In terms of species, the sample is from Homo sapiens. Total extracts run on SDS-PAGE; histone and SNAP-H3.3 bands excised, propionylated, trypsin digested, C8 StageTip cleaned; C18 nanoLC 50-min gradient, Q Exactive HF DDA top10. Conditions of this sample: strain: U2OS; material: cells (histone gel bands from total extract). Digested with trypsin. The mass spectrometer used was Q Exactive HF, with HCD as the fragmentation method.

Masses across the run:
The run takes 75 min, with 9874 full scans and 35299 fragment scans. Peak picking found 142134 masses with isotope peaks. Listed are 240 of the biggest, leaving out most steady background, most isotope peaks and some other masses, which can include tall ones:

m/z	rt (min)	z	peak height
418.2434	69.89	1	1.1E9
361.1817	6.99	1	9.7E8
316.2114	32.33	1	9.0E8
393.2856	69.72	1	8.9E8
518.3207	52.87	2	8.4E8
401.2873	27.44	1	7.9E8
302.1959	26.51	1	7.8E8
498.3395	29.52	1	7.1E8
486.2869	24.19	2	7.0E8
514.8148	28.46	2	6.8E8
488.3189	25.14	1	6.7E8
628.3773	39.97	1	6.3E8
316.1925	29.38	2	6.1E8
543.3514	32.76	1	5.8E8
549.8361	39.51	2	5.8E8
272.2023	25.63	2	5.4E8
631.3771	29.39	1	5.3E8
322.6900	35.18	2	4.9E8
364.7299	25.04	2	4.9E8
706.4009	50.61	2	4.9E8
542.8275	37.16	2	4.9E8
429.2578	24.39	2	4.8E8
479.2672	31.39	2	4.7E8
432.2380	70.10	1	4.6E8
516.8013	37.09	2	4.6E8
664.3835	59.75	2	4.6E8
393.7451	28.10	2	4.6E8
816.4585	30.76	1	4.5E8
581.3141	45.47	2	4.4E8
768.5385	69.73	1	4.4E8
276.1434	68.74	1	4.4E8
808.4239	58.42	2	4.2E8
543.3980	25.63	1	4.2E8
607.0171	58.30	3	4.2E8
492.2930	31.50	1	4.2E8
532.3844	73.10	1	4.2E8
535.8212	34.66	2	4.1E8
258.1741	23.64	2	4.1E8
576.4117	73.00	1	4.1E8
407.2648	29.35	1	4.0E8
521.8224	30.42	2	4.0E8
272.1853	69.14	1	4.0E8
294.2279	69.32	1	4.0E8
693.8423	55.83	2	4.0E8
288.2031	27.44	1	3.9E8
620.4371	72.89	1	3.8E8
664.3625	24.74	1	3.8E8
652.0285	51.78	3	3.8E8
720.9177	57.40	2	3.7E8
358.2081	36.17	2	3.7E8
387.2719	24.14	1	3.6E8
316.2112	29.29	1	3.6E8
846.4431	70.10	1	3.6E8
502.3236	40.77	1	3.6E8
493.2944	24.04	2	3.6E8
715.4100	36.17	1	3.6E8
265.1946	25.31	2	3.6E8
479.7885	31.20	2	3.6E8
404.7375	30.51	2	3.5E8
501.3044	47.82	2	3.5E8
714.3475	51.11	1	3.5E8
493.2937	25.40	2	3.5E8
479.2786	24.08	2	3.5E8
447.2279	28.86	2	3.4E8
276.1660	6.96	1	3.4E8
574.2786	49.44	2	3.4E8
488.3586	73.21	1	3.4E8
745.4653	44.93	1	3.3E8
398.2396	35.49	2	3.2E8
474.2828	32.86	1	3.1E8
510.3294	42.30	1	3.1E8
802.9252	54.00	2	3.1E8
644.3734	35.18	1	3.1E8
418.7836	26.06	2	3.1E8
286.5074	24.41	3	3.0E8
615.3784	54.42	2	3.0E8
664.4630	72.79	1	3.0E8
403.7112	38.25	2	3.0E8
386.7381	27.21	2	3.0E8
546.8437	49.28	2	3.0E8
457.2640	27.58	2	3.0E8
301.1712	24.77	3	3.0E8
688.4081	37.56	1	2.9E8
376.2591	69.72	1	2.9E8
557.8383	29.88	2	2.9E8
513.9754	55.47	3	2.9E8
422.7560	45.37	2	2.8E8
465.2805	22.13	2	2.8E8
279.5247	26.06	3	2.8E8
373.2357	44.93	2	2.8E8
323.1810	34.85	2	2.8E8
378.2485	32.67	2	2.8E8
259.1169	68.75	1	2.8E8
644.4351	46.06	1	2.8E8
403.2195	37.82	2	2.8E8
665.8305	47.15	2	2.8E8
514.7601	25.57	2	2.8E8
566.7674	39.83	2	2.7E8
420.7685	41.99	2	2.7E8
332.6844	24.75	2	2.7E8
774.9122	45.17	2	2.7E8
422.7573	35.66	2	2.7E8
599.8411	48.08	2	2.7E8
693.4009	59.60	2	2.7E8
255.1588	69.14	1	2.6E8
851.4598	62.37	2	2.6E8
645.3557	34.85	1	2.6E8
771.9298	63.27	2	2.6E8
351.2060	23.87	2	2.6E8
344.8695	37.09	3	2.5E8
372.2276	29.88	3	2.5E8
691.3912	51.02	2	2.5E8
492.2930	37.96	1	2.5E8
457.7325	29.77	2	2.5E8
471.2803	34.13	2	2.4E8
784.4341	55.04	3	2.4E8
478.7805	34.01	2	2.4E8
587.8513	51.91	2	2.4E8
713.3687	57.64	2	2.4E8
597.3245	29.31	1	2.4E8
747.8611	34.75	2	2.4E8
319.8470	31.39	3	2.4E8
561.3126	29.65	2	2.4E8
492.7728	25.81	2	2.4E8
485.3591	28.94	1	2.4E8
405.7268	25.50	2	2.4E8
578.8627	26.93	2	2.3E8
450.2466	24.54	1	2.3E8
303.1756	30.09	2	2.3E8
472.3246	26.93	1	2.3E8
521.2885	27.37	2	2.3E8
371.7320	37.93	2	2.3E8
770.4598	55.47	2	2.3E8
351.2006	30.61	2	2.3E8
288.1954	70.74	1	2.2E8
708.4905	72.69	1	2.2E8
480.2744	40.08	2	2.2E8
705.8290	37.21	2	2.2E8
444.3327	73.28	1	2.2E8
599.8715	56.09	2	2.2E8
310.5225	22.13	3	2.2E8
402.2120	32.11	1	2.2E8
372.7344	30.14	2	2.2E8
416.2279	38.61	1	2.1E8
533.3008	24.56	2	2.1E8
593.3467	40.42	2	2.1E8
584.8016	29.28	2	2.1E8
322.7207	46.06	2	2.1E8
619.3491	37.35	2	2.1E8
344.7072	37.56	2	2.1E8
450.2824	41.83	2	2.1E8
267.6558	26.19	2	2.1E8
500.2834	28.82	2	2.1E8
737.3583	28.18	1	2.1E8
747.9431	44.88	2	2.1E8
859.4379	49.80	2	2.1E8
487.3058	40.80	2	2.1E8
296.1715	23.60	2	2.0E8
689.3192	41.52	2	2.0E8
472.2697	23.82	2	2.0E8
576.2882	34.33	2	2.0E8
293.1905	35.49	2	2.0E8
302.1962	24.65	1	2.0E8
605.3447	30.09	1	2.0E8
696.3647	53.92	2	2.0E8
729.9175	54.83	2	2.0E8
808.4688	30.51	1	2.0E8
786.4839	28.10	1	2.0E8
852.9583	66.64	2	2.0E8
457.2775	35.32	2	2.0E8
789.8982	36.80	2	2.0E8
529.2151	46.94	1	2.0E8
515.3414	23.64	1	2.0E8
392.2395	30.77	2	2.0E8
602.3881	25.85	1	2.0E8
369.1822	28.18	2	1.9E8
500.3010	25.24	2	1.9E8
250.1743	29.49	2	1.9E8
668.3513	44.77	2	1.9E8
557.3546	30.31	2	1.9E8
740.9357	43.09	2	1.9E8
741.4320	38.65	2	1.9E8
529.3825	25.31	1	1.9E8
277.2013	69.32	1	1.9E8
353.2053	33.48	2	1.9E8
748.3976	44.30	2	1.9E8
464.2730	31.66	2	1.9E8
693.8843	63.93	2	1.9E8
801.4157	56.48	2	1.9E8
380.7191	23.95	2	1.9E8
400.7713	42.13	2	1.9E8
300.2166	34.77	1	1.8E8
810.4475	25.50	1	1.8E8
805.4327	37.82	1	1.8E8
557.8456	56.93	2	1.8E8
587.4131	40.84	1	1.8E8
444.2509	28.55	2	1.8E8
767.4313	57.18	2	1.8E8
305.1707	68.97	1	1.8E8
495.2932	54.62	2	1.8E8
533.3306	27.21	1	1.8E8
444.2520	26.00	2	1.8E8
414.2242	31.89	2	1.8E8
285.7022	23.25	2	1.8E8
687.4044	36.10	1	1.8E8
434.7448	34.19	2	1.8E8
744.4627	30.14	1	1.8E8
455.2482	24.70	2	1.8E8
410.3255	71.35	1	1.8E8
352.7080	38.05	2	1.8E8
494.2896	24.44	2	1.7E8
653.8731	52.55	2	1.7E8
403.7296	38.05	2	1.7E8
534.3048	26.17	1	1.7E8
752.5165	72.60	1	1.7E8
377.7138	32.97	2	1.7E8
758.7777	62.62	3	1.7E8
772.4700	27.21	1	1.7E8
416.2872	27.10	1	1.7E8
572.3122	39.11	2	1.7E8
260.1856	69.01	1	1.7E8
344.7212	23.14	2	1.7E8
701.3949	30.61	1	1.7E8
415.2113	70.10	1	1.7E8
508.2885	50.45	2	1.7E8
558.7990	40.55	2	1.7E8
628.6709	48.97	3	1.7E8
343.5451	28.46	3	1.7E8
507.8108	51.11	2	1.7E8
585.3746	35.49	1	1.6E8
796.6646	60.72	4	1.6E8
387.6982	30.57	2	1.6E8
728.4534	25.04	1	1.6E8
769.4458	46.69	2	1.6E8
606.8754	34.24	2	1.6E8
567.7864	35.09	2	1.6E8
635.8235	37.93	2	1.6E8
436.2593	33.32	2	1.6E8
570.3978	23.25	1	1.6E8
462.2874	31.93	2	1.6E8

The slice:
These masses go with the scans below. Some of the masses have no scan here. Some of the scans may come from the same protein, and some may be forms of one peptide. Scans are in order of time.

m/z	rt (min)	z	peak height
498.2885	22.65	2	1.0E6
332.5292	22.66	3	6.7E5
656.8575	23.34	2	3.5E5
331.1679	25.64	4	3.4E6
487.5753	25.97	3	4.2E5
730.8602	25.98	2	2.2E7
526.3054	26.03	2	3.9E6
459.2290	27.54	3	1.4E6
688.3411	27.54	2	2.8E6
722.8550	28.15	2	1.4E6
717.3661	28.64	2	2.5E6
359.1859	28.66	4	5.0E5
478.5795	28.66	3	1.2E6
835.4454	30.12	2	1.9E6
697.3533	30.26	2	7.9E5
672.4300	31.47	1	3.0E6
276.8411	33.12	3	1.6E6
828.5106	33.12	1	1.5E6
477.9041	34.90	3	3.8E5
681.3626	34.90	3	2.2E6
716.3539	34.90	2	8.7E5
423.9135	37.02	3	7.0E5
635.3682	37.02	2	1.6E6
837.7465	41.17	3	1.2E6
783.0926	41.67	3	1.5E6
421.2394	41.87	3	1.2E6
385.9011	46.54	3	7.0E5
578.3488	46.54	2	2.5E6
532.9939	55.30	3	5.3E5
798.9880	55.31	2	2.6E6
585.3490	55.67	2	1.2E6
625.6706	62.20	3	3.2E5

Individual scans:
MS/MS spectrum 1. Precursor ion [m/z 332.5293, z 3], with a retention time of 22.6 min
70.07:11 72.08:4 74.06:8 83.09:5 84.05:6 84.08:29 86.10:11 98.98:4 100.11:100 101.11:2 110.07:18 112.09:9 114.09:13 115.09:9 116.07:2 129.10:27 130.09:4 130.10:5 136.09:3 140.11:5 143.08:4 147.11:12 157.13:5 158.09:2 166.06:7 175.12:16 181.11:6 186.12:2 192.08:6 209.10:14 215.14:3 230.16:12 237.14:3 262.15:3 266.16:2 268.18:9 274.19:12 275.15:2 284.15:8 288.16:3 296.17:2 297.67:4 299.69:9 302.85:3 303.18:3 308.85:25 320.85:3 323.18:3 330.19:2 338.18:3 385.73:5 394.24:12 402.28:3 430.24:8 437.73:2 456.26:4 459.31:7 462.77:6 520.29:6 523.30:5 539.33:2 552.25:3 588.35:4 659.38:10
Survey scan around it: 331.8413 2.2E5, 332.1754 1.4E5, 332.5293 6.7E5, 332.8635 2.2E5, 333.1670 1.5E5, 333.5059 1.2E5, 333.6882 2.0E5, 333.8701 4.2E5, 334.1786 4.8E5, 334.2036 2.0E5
Peak identities:
175.12  y1
274.19  y2
459.31  y4
230.16  y4^2+
588.35  y5
659.38  y6
330.19  y6^2+
394.24  y7^2+
462.77  y8^2+
308.85  y8^3+
209.10  b2
158.09  y1-NH3
385.73  y7-NH3^2+
181.11  a2
72.08  imm V
84.05  imm E-H2O
84.08  imm K-NH3
101.11  imm K
110.07  imm H
112.09  imm R-NH3
Putative peptide: AHKAEGKVR
Assignment confidence: 0.99

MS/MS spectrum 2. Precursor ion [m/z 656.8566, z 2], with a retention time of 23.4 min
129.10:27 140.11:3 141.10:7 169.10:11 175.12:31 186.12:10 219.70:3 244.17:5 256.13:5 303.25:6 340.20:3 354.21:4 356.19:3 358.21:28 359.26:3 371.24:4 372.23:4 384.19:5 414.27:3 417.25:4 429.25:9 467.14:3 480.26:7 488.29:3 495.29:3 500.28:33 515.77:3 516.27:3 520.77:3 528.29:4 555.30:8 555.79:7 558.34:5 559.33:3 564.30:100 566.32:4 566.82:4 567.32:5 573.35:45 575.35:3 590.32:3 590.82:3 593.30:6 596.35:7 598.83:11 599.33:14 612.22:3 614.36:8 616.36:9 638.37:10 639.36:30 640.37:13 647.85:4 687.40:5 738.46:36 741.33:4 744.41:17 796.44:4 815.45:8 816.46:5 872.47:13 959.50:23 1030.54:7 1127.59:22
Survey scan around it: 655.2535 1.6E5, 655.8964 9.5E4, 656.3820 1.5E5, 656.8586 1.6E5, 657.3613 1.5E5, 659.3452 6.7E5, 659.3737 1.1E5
Peak identities:
175.12  y1
488.29  y5
559.33  y6
616.36  y7
687.40  y8
744.41  y9
815.45  y10
872.47  y11
959.50  y12
480.26  y12^2+
1030.54  y13
515.77  y13^2+
1127.59  y14
564.30  y14^2+
186.12  b2
354.21  b4
599.33  y7-NH3
555.79  y14-NH3^2+
169.10  b2-NH3
256.13  int. PAS
384.19  int. PASGA
Putative peptide: GKPASGAGAGAGAGKR
Assignment confidence: 0.99

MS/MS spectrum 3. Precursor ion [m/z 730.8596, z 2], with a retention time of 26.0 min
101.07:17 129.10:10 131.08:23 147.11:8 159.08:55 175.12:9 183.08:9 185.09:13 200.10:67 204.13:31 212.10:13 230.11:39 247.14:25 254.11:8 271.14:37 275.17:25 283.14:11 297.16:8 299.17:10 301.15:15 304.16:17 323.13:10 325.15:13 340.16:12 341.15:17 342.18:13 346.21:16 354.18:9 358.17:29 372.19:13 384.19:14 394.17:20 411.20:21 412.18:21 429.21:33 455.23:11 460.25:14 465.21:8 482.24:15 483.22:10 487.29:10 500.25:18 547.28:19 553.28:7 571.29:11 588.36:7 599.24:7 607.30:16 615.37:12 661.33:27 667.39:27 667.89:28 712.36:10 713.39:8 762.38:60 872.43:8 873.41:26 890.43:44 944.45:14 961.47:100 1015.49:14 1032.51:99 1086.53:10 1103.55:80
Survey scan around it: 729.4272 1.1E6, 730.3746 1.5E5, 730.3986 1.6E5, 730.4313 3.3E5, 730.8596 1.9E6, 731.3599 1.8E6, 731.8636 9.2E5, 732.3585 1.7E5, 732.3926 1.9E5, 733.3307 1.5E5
Peak identities:
147.11  y1
204.13  y2
275.17  y3
346.21  y4
460.25  y5
547.28  y6
661.33  y7
762.38  y8
890.43  y9
961.47  y10
1032.51  y11
1103.55  y12
159.08  b2
230.11  b3
358.17  b4
429.21  b5
500.25  b6
571.29  b7
129.10  y1-H2O
872.43  y9-H2O
873.41  y9-NH3
944.45  y10-NH3
1015.49  y11-NH3
1086.53  y12-NH3
607.30  y13-H2O^2+
212.10  b3-H2O
340.16  b4-H2O
341.15  b4-NH3
411.20  b5-H2O
412.18  b5-NH3
482.24  b6-H2O
483.22  b6-NH3
553.28  b7-H2O
131.08  a2
200.10  int. AQ
271.14  int. AAQ
283.14  int. AQT-H2O
301.15  int. AQT
342.18  int. AAQA
372.19  int. AAQT
101.07  imm Q
Putative peptide: SAAQAAAQTNSNAAGK
Assignment confidence: 0.99

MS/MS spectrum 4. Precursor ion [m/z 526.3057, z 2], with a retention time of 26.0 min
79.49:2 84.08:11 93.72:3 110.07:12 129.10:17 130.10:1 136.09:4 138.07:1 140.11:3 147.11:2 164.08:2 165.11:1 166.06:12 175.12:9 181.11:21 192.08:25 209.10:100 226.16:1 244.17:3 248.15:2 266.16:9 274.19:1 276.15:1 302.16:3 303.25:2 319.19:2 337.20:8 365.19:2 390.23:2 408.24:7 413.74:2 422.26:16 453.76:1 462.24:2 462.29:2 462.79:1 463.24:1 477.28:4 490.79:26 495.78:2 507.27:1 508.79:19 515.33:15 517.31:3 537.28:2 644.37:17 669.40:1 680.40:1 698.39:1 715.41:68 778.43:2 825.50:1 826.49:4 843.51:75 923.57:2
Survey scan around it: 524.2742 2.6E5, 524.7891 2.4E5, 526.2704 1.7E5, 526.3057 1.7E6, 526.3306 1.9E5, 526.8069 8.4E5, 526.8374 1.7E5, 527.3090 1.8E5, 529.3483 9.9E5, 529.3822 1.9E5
Relative to scan 1, this peptide measures about 56.03 Da heavier. Recurring here: scan 1's b2, y1 and y2. Shifted by that mass, divided by the ion's charge: scan 1's y4 to 515.33, y5 to 644.37, y6 to 715.41, y7^2+ to 422.26, y8^2+ to 490.79.
Peak identities:
175.12  y1
274.19  y2
515.33  y4
644.37  y5
715.41  y6
843.51  y7
422.26  y7^2+
490.79  y8^2+
209.10  b2
337.20  b3
408.24  b4
537.28  b5
778.43  b7
698.39  y6-NH3
825.50  y7-H2O
413.74  y7-NH3^2+
319.19  b3-H2O
390.23  b4-H2O
181.11  a2
266.16  int. HK
84.08  imm K-NH3
110.07  imm H
Putative peptide: AHKAEGK[Propionyl]VR
Assignment confidence: 0.90

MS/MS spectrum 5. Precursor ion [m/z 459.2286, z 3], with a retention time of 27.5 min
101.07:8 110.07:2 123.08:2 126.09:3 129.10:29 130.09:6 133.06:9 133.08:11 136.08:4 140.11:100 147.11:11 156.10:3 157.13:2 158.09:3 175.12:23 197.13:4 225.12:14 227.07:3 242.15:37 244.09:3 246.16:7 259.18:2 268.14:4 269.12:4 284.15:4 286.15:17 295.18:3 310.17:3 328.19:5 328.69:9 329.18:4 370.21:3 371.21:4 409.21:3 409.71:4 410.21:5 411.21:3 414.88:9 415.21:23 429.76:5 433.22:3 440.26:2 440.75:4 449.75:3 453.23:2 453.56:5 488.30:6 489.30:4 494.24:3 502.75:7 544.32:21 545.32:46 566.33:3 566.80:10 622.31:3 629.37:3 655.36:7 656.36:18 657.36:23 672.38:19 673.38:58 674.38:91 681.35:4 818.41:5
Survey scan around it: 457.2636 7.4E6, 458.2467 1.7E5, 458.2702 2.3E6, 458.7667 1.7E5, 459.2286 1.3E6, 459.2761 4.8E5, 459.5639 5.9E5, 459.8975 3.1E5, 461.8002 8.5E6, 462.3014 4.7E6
Peak identities:
147.11  y1
310.17  y2
566.33  y4
681.35  y5
818.41  y6
409.71  y6^2+
502.75  y7^2+
566.80  y8^2+
244.09  b2
129.10  y1-H2O
130.09  y1-NH3
494.24  y7-NH3^2+
622.31  y9-NH3^2+
227.07  b2-NH3
453.23  prec-H2O^3+
453.56  prec-NH3^3+
101.07  imm Q
110.07  imm H
136.08  imm Y
Putative peptide: DQKWHDKQYK
Assignment confidence: 0.90

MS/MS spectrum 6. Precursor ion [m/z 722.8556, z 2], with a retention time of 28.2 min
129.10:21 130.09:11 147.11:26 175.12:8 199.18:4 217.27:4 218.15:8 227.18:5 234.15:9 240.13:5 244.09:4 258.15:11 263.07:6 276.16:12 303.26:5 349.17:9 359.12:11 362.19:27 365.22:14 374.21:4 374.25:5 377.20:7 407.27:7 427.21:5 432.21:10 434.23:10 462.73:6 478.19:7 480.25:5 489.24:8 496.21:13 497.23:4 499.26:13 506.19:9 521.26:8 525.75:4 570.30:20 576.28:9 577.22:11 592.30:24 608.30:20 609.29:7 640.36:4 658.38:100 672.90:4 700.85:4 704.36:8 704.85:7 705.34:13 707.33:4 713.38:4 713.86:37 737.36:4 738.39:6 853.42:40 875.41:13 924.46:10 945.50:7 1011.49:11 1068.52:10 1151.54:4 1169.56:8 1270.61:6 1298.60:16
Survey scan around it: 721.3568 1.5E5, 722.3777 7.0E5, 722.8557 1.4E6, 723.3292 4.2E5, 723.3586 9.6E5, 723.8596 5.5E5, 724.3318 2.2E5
Peak identities:
147.11  y1
276.16  y2
377.20  y3
434.23  y4
521.26  y5
592.30  y6
875.41  y9
570.30  b6
738.39  b8
853.42  b9
427.21  b9^2+
924.46  b10
462.73  b10^2+
1011.49  b11
1068.52  b12
1169.56  b13
1298.60  b14
129.10  y1-H2O
130.09  y1-NH3
258.15  y2-H2O
525.75  b12-H2O^2+
1151.54  b13-H2O
576.28  b13-H2O^2+
1270.61  a14
713.86  prec-H2O^2+
Putative peptide: GGARVEPADASGTEK
Assignment confidence: 0.99

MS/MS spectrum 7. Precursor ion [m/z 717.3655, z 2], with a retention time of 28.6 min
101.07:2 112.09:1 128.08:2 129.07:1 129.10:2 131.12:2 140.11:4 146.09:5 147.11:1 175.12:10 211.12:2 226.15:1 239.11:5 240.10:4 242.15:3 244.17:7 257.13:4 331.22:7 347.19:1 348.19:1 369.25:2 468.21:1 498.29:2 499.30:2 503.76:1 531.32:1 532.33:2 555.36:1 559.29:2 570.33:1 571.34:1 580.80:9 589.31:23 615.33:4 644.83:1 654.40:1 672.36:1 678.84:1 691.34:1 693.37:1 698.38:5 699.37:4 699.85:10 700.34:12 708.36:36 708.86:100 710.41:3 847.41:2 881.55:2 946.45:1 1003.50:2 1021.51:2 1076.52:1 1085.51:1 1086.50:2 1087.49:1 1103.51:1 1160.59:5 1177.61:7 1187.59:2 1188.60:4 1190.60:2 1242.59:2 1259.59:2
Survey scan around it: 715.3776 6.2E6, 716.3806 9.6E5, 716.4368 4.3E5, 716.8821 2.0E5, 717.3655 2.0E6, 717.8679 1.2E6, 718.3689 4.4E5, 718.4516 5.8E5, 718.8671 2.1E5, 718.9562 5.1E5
Peak identities:
175.12  y1
331.22  y2
710.41  y5
1177.61  y10
589.31  y10^2+
257.13  b2
1103.51  b10
693.37  y5-NH3
503.76  y8-NH3^2+
1160.59  y10-NH3
580.80  y10-NH3^2+
644.83  y11-NH3^2+
239.11  b2-H2O
240.10  b2-NH3
1085.51  b10-H2O
1086.50  b10-NH3
1242.59  b11-NH3
101.07  a1
708.36  prec-H2O^2+
708.86  prec-NH3^2+
468.21  int. PGPSE
112.09  imm R-NH3
Putative peptide: QQPGPSEHIERR
Assignment confidence: 0.90

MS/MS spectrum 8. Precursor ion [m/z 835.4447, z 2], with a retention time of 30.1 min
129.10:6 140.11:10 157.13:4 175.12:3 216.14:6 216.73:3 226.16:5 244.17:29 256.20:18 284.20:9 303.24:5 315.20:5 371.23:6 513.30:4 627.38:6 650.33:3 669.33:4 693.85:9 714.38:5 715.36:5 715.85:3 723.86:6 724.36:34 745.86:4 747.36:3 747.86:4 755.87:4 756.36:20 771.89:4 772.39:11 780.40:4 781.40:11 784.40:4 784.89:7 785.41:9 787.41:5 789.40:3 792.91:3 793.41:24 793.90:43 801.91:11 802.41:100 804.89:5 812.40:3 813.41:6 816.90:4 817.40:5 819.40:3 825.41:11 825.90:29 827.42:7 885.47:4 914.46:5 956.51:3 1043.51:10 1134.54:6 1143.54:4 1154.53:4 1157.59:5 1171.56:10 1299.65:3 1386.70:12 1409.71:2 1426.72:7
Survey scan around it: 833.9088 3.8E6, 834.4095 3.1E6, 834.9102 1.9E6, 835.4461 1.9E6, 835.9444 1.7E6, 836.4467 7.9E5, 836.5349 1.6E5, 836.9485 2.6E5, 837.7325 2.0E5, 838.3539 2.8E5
Peak identities:
244.17  y2
315.20  y3
513.30  y5
714.38  y8
785.41  y9
914.46  y10
1043.51  y11
1171.56  y12
1299.65  y13
650.33  y13^2+
1386.70  y14
693.85  y14^2+
284.20  b2
371.23  b3
627.38  b5
885.47  b7
956.51  b8
1157.59  b11
1426.72  b14
129.10  y1-H2O
226.16  y2-H2O
1154.53  y12-NH3
669.33  b13-H2O^2+
1409.71  b14-NH3
157.13  a1
256.20  a2
Putative peptide: K[Propionyl]VSKQEEASGGPTAPK
Assignment confidence: 0.90

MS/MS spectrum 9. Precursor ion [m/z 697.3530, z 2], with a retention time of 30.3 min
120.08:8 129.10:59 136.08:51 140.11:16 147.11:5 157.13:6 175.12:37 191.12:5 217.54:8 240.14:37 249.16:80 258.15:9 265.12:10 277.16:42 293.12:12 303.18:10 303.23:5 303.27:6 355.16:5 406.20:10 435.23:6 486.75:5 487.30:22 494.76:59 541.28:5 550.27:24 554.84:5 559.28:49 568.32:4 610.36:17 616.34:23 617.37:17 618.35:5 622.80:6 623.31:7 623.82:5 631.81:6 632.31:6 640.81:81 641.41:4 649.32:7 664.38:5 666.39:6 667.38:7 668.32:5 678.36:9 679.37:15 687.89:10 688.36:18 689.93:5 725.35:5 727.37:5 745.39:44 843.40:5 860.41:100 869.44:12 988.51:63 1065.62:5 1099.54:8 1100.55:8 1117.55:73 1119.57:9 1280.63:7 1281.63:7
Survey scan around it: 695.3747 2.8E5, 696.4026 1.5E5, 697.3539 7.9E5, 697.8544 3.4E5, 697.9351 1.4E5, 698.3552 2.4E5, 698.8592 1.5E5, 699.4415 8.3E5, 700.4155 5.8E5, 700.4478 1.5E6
Peak identities:
175.12  y1
303.18  y2
487.30  y3
616.34  y4
745.39  y5
860.41  y6
988.51  y7
494.76  y7^2+
1117.55  y8
559.28  y8^2+
640.81  y9^2+
277.16  b2
406.20  b3
649.32  b5
843.40  y6-NH3
1099.54  y8-H2O
550.27  y8-H2O^2+
249.16  a2
688.36  prec-H2O^2+
240.14  int. EK-H2O
258.15  int. EK
265.12  int. YE-CO
293.12  int. YE
136.08  imm Y
1100.55  y8-H2O isotope
Putative peptide: IYEKDEEK[Propionyl]QR
Assignment confidence: 0.90

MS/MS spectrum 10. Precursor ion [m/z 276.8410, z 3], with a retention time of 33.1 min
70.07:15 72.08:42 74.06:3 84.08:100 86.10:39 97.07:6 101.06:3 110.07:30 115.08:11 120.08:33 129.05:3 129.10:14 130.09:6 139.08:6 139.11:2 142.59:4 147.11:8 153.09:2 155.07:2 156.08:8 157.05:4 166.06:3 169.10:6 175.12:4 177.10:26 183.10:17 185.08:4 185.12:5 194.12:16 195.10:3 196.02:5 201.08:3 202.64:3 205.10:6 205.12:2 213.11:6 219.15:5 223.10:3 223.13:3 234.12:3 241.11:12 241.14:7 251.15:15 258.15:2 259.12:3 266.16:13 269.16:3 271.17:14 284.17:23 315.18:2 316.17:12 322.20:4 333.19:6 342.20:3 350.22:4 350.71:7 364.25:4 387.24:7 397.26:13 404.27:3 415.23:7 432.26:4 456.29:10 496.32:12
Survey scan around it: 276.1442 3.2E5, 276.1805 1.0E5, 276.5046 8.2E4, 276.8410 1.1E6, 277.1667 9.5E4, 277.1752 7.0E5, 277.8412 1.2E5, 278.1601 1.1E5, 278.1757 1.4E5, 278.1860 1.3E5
Peak identities:
147.11  y1
74.06  y1^2+
284.17  y2
142.59  y2^2+
397.26  y3
496.32  y4
322.20  y5^2+
350.71  y6^2+
333.19  b3
432.26  b4
129.10  y1-H2O
130.09  y1-NH3
266.16  y2-H2O
342.20  y6-NH3^2+
169.10  b2-NH3
315.18  b3-H2O
316.17  b3-NH3
415.23  b4-NH3
404.27  a4
271.17  prec-NH3^3+
177.10  int. GF-CO
205.10  int. GF
251.15  int. LH
350.22  int. VLH
72.08  imm V
84.08  imm K-NH3
86.10  imm L/I
110.07  imm H
120.08  imm F
Putative peptide: KGFVLHK
Assignment confidence: 0.99

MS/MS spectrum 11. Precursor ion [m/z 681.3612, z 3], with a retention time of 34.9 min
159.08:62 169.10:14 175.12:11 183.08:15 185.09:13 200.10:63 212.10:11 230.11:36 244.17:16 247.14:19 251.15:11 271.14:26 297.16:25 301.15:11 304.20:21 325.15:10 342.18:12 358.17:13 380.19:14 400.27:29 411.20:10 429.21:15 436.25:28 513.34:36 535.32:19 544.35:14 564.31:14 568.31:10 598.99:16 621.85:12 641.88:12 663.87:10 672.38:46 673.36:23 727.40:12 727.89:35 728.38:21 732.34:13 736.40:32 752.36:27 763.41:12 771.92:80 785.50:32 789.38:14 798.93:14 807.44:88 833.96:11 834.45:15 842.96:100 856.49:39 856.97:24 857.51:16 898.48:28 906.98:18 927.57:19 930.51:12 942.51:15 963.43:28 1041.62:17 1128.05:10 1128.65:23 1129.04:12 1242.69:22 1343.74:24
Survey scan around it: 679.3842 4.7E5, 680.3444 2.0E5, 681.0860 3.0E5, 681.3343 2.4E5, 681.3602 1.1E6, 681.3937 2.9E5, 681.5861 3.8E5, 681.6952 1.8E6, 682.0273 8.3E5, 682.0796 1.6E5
Against scan 3, this peptide measures about 581.36 Da heavier. Shared peaks include that scan's b2, b3, b4 and b5. Moved by the same mass: that scan's y2 to 785.50 (y6 here), y4 to 927.57 (y8 here), y5 to 1041.62 (y9 here), y6 to 1128.65 (y10 here), y7 to 1242.69 (y11 here).
Peak identities:
544.35  y4
785.50  y6
927.57  y8
1041.62  y9
1128.65  y10
1242.69  y11
621.85  y11^2+
1343.74  y12
672.38  y12^2+
736.40  y13^2+
771.92  y14^2+
807.44  y15^2+
842.96  y16^2+
906.98  y17^2+
942.51  y18^2+
159.08  b2
230.11  b3
358.17  b4
429.21  b5
663.87  y12-NH3^2+
727.40  y13-H2O^2+
727.89  y13-NH3^2+
763.41  y14-NH3^2+
798.93  y15-NH3^2+
833.96  y16-H2O^2+
834.45  y16-NH3^2+
898.48  y17-NH3^2+
212.10  b3-H2O
411.20  b5-H2O
200.10  int. AQ
271.14  int. AAQ
301.15  int. AQT
342.18  int. AAQA
Putative peptide: SAAQAAAQTNSNAAGK[Propionyl]QLRK
Assignment confidence: 0.85

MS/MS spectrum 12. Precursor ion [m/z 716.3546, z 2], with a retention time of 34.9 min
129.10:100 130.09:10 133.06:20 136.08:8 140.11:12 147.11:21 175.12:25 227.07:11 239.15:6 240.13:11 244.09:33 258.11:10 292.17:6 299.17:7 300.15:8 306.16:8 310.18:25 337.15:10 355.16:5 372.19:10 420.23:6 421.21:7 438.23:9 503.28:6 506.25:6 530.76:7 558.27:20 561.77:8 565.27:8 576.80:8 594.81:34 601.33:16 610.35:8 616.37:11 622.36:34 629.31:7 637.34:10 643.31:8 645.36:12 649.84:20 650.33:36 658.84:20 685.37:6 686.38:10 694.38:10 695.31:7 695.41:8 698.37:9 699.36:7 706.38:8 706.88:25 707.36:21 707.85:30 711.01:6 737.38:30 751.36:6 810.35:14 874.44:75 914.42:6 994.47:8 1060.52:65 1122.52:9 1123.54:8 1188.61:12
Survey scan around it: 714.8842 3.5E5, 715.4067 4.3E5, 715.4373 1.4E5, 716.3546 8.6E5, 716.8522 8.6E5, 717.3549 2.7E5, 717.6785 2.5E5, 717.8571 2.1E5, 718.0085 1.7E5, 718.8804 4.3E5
Against scan 5, this peptide measures about 56.03 Da heavier. Shared peaks include that scan's b2, y1 and y2. Moved by the same mass, divided by the ion's charge: scan 5's y4 to 622.36, y5 to 737.38, y6 to 874.44, y7^2+ to 530.76, y8^2+ to 594.81.
Peak identities:
147.11  y1
310.18  y2
438.23  y3
622.36  y4
737.38  y5
874.44  y6
1060.52  y7
530.76  y7^2+
1188.61  y8
594.81  y8^2+
658.84  y9^2+
244.09  b2
372.19  b3
558.27  b4
810.35  b6
994.47  b7
561.77  b8^2+
643.31  b9^2+
129.10  y1-H2O
130.09  y1-NH3
292.17  y2-H2O
420.23  y3-H2O
421.21  y3-NH3
649.84  y9-H2O^2+
650.33  y9-NH3^2+
227.07  b2-NH3
355.16  b3-NH3
707.85  prec-NH3^2+
300.15  int. DK[Propionyl]
565.27  int. HDK[Propionyl]Q
136.08  imm Y
Putative peptide: DQKWHDK[Propionyl]QYK
Assignment confidence: 0.90

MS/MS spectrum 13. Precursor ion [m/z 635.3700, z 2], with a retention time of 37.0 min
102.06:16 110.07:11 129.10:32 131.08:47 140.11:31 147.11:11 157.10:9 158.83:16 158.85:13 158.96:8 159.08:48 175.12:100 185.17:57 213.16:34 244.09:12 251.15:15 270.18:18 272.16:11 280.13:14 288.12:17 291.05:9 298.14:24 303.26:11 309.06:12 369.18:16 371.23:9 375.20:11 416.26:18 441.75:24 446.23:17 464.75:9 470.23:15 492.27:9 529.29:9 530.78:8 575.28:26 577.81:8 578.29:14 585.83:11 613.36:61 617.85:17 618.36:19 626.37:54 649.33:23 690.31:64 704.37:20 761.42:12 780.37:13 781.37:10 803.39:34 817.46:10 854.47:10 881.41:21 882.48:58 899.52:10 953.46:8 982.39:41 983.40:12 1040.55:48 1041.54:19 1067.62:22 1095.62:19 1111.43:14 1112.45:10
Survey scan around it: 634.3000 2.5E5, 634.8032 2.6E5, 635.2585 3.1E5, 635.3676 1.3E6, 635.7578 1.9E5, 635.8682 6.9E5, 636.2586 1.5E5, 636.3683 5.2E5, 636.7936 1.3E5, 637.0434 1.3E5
Peak identities:
175.12  y1
416.26  y3
899.52  y7
529.29  y9^2+
585.83  y10^2+
213.16  b2
270.18  b3
371.23  b4
854.47  b8
1095.62  b10
882.48  y7-NH3
441.75  y7-NH3^2+
492.27  y8-NH3^2+
1040.55  y9-NH3
185.17  a2
1067.62  a10
626.37  prec-H2O^2+
102.06  imm E
Putative peptide: VLGTPTREQIR
Assignment confidence: 0.98

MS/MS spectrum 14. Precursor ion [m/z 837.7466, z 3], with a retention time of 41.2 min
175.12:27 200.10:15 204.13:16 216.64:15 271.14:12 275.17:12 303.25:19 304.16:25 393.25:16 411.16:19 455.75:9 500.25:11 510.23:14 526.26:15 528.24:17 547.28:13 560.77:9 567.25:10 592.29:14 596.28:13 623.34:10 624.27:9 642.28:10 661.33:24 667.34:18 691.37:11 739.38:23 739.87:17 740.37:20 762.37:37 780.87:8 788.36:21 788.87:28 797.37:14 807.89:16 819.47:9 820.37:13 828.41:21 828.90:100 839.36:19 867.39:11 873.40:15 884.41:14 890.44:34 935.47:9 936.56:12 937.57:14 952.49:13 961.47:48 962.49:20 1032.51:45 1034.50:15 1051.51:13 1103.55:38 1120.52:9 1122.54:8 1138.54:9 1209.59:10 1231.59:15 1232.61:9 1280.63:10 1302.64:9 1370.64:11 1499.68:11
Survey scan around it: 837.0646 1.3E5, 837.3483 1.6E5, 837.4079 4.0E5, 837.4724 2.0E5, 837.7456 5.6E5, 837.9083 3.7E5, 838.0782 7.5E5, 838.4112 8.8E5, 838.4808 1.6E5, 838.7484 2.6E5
Relative to scan 3, this peptide measures about 1050.51 Da heavier. Recurring here: scan 3's y3, y6, y7, y8, y9, y10, y11 and y12. Moved by the same mass: that scan's b2 to 1209.59 (b15 here), b3 to 1280.63 (b16 here).
Peak identities:
204.13  y2
275.17  y3
547.28  y6
661.33  y7
762.37  y8
890.44  y9
961.47  y10
1032.51  y11
1103.55  y12
1231.59  y13
1302.64  y14
935.47  y20^2+
528.24  b7
642.28  b9
867.39  b12
1051.51  b13
526.26  b13^2+
1138.54  b14
1209.59  b15
1280.63  b16
740.37  b18^2+
873.40  y9-NH3
411.16  b6-H2O
510.23  b7-H2O
567.25  b8-H2O
624.27  b9-H2O
1034.50  b13-NH3
1120.52  b14-H2O
560.77  b14-H2O^2+
596.28  b15-H2O^2+
500.25  a7
200.10  int. AQ
271.14  int. AAQ
Putative peptide: EAGGGGVGGPGAK[Propionyl]SAAQAAAQTNSNAAGK
Assignment confidence: 0.90

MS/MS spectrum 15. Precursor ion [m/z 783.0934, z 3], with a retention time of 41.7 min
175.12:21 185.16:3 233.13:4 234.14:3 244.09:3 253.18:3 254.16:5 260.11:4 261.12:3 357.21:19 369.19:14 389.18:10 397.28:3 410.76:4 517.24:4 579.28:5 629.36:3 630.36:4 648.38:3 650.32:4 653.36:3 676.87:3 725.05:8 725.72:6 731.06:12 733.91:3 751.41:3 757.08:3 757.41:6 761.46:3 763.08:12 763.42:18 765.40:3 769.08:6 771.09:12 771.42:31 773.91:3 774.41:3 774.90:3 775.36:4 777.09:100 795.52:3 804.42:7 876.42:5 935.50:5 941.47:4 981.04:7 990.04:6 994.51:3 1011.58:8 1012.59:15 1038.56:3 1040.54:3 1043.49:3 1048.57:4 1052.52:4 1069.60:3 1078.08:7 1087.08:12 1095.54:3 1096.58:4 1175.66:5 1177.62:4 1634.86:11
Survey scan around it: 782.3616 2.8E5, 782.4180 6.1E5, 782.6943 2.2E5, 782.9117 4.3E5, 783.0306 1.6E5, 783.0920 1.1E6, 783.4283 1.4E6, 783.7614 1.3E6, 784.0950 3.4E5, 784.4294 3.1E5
Peak identities:
175.12  y1
357.21  y5^2+
648.38  y10^2+
990.04  y16^2+
731.06  y18^3+
254.16  b2
369.19  b3
1052.52  b9
1634.86  b14
1087.08  b18^2+
981.04  y16-H2O^2+
1038.56  y17-H2O^2+
751.41  b13-H2O^2+
1078.08  b18-H2O^2+
777.09  prec-H2O^3+
244.09  int. DQ
Putative peptide: RPDQQLQGEGK[Propionyl]IIDRRPER
Assignment confidence: 0.35

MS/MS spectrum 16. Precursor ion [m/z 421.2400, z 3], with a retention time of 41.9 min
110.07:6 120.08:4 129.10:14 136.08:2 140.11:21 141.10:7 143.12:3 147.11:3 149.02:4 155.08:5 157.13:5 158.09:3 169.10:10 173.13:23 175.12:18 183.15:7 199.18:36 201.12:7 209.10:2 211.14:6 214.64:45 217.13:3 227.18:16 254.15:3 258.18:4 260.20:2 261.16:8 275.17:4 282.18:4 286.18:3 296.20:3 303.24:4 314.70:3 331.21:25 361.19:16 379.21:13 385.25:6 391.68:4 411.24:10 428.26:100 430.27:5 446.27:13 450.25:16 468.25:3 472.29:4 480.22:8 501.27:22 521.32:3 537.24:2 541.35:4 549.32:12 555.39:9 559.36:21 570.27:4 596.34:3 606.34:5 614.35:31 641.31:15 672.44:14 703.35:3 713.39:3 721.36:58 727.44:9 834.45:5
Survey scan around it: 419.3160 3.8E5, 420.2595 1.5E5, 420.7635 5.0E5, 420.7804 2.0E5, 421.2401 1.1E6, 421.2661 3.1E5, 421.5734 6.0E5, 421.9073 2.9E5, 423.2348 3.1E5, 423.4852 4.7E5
Peak identities:
175.12  y1
331.21  y3
428.26  y4
214.64  y4^2+
541.35  y5
713.39  y7
379.21  b3
450.25  b4
549.32  b5
606.34  b6
721.36  b7
361.19  b7^2+
834.45  b8
158.09  y1-NH3
411.24  y4-NH3
703.35  b7-H2O
157.13  a1
521.32  a5
155.08  int. PG
183.15  int. IP-CO
209.10  int. HA
211.14  int. IP
254.15  int. PGV
110.07  imm H
Putative peptide: K[Propionyl]GHAVGDIPGVR
Assignment confidence: 0.75

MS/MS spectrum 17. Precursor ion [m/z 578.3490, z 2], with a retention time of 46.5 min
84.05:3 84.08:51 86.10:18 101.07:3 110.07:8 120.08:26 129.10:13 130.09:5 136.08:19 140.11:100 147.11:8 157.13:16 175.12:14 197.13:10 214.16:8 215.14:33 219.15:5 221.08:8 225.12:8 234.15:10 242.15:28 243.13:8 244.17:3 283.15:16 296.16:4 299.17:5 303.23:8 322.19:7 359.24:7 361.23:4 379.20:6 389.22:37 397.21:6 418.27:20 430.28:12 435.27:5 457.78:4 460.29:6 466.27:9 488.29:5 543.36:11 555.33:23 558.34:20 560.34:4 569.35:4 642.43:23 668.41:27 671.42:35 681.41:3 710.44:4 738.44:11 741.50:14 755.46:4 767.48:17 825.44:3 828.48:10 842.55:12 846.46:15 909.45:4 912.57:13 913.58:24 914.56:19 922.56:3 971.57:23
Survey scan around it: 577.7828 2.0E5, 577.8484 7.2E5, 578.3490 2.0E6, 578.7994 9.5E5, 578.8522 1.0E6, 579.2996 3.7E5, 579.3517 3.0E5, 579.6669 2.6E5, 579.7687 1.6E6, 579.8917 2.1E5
Peak identities:
147.11  y1
234.15  y2
418.27  y3
555.33  y4
668.41  y5
767.48  y6
914.56  y7
457.78  y7^2+
971.57  y8
242.15  b2
389.22  b3
488.29  b4
738.44  b6
922.56  b7
129.10  y1-H2O
130.09  y1-NH3
225.12  b2-NH3
157.13  a1
214.16  a2
361.23  a3
460.29  a4
710.44  a6
569.35  prec-H2O^2+
435.27  int. LHK[Propionyl]
84.08  imm K-NH3
86.10  imm L/I
110.07  imm H
120.08  imm F
Putative peptide: K[Propionyl]GFVLHK[Propionyl]SK
Assignment confidence: 0.85

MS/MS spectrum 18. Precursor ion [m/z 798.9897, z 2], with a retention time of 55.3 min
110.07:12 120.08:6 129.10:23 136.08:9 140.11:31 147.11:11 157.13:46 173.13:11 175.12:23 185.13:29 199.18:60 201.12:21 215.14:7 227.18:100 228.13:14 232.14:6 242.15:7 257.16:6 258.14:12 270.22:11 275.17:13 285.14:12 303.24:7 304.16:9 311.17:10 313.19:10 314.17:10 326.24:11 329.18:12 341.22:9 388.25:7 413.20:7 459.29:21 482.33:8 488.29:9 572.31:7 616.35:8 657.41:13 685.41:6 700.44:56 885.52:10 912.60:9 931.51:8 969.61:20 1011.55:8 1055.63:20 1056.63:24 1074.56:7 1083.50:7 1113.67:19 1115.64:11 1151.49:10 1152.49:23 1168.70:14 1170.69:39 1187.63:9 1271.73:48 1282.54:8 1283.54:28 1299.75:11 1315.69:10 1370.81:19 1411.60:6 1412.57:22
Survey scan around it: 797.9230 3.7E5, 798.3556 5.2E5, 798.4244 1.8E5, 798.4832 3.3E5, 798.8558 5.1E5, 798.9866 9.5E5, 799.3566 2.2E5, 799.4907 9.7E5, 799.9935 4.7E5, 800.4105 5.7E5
Peak identities:
147.11  y1
275.17  y2
388.25  y3
459.29  y4
700.44  y6
912.60  y8
969.61  y9
1056.63  y10
1113.67  y11
1170.69  y12
1271.73  y13
1370.81  y14
227.18  b2
326.24  b3
129.10  y1-H2O
257.16  y2-H2O
258.14  y2-NH3
199.18  a2
157.13  int. AI-CO
173.13  int. VT-CO
185.13  int. AI
201.12  int. VT
242.15  int. GK[Propionyl]
313.19  int. GK[Propionyl]A
341.22  int. VGK[Propionyl]
Putative peptide: ILVTGGSGLVGK[Propionyl]AIQK
Assignment confidence: 0.90

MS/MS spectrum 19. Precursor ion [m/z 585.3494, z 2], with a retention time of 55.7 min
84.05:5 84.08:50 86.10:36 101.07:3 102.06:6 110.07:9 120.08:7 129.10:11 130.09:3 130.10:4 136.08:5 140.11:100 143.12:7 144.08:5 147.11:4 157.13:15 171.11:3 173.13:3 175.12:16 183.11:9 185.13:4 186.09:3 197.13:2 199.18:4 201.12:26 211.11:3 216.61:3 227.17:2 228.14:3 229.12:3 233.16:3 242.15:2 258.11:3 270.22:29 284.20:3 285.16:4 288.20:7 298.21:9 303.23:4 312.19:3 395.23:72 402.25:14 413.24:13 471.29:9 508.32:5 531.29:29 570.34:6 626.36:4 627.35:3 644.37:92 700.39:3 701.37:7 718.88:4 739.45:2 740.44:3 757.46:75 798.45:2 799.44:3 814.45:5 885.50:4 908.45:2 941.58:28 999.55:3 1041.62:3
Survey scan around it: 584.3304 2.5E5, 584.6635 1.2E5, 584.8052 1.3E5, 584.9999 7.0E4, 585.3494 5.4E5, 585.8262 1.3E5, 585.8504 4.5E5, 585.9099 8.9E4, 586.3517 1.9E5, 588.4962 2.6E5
Peak identities:
175.12  y1
288.20  y2
402.25  y3
531.29  y4
644.37  y5
757.46  y6
941.58  y7
471.29  y7^2+
229.12  b2
413.24  b3
626.36  y5-H2O
739.45  y6-H2O
211.11  b2-H2O
395.23  b3-H2O
508.32  b4-H2O
102.06  a1
201.12  a2
199.18  int. IL-CO
227.17  int. IL
228.14  int. NL
270.22  int. K[Propionyl]I-CO
284.20  int. VK[Propionyl]
298.21  int. K[Propionyl]I
84.05  imm E-H2O
86.10  imm L/I
Putative peptide: EVK[Propionyl]ILENLR
Assignment confidence: 0.90

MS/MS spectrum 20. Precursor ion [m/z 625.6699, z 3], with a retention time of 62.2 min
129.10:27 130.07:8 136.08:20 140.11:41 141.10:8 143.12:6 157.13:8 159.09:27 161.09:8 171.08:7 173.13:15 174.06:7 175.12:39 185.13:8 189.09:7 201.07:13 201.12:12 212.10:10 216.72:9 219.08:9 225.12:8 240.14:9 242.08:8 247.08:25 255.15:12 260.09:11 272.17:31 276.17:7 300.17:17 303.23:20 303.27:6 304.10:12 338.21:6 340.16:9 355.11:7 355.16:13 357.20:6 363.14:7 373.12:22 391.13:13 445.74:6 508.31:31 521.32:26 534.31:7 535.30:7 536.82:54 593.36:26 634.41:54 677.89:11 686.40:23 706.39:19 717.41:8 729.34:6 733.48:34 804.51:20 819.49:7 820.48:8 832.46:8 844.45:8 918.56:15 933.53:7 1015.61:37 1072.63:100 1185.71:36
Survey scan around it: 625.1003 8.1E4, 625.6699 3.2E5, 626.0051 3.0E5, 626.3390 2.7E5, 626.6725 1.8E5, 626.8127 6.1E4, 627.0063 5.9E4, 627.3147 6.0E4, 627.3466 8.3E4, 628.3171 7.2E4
Peak identities:
175.12  y1
521.32  y4
634.41  y5
733.48  y6
804.51  y7
918.56  y8
1015.61  y9
508.31  y9^2+
1072.63  y10
536.82  y10^2+
1185.71  y11
593.36  y11^2+
686.40  y12^2+
247.08  b2
304.10  b3
391.13  b4
677.89  y12-NH3^2+
373.12  b4-H2O
219.08  a2
363.14  a4
157.13  int. LA-CO
173.13  int. SI-CO
185.13  int. LA
201.12  int. SI
212.10  int. PN
242.08  int. DGS-H2O
260.09  int. DGS
272.17  int. IW-CO
276.17  int. FK
300.17  int. IW
340.16  int. GPNA
357.20  int. WLG
159.09  imm W
Putative peptide: MDGSIWLGPNAVLAFKR
Assignment confidence: 0.99

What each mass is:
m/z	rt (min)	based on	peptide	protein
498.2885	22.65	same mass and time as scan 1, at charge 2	AHKAEGKVR	PRDX5
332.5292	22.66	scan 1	AHKAEGKVR	PRDX5
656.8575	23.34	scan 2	GKPASGAGAGAGAGKR	RRP9
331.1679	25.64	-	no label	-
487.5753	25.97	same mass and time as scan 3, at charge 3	SAAQAAAQTNSNAAGK	SERBP1
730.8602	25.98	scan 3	SAAQAAAQTNSNAAGK	SERBP1
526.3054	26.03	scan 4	AHKAEGK[Propionyl]VR	PRDX5
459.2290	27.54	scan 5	DQKWHDKQYK	RPS23
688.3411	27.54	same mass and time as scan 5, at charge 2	DQKWHDKQYK	RPS23
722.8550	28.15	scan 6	GGARVEPADASGTEK	ALDH9A1
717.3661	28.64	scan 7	QQPGPSEHIERR	VASP
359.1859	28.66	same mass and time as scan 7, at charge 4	QQPGPSEHIERR	VASP
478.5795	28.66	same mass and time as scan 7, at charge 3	QQPGPSEHIERR	VASP
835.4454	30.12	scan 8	K[Propionyl]VSKQEEASGGPTAPK	VASP
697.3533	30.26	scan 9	IYEKDEEK[Propionyl]QR	GLOD4
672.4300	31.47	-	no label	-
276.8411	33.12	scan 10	KGFVLHK	SERBP1
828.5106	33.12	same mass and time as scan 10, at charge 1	KGFVLHK	SERBP1
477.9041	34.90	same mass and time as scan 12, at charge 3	DQKWHDK[Propionyl]QYK	RPS23
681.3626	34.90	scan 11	SAAQAAAQTNSNAAGK[Propionyl]QLRK	SERBP1
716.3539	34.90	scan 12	DQKWHDK[Propionyl]QYK	RPS23
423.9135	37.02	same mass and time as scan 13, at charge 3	VLGTPTREQIR	GSK3B (or a close relative)
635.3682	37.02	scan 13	VLGTPTREQIR	GSK3B (or a close relative)
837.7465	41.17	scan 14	EAGGGGVGGPGAK[Propionyl]SAAQAAAQTNSNAAGK	SERBP1
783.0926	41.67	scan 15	RPDQQLQGEGK[Propionyl]IIDRRPER (only a guess)	SERBP1, if the peptide is right
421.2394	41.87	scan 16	K[Propionyl]GHAVGDIPGVR (uncertain)	RPS23, if the peptide is right
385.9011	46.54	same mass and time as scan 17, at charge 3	K[Propionyl]GFVLHK[Propionyl]SK	SERBP1
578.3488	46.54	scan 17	K[Propionyl]GFVLHK[Propionyl]SK	SERBP1
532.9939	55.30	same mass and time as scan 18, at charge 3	ILVTGGSGLVGK[Propionyl]AIQK	GFUS
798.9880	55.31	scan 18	ILVTGGSGLVGK[Propionyl]AIQK	GFUS
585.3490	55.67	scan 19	EVK[Propionyl]ILENLR	CSNK2A2
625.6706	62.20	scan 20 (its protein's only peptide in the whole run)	MDGSIWLGPNAVLAFKR	L2HGDH (rests on one peptide)

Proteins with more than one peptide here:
- Scans 3, 10, 11, 14 and 17: 5 peptides of SERPINE1 mRNA-binding protein 1 (SERBP1, Q8NC51). These scans cover residues 40-72 and 321-329 of its 408 residues. Scan 15 may belong here too.
- Scans 7 and 8: 2 peptides of Vasodilator-stimulated phosphoprotein (VASP, P50552). These scans cover residues 144-155 and 237-252 of its 380 residues.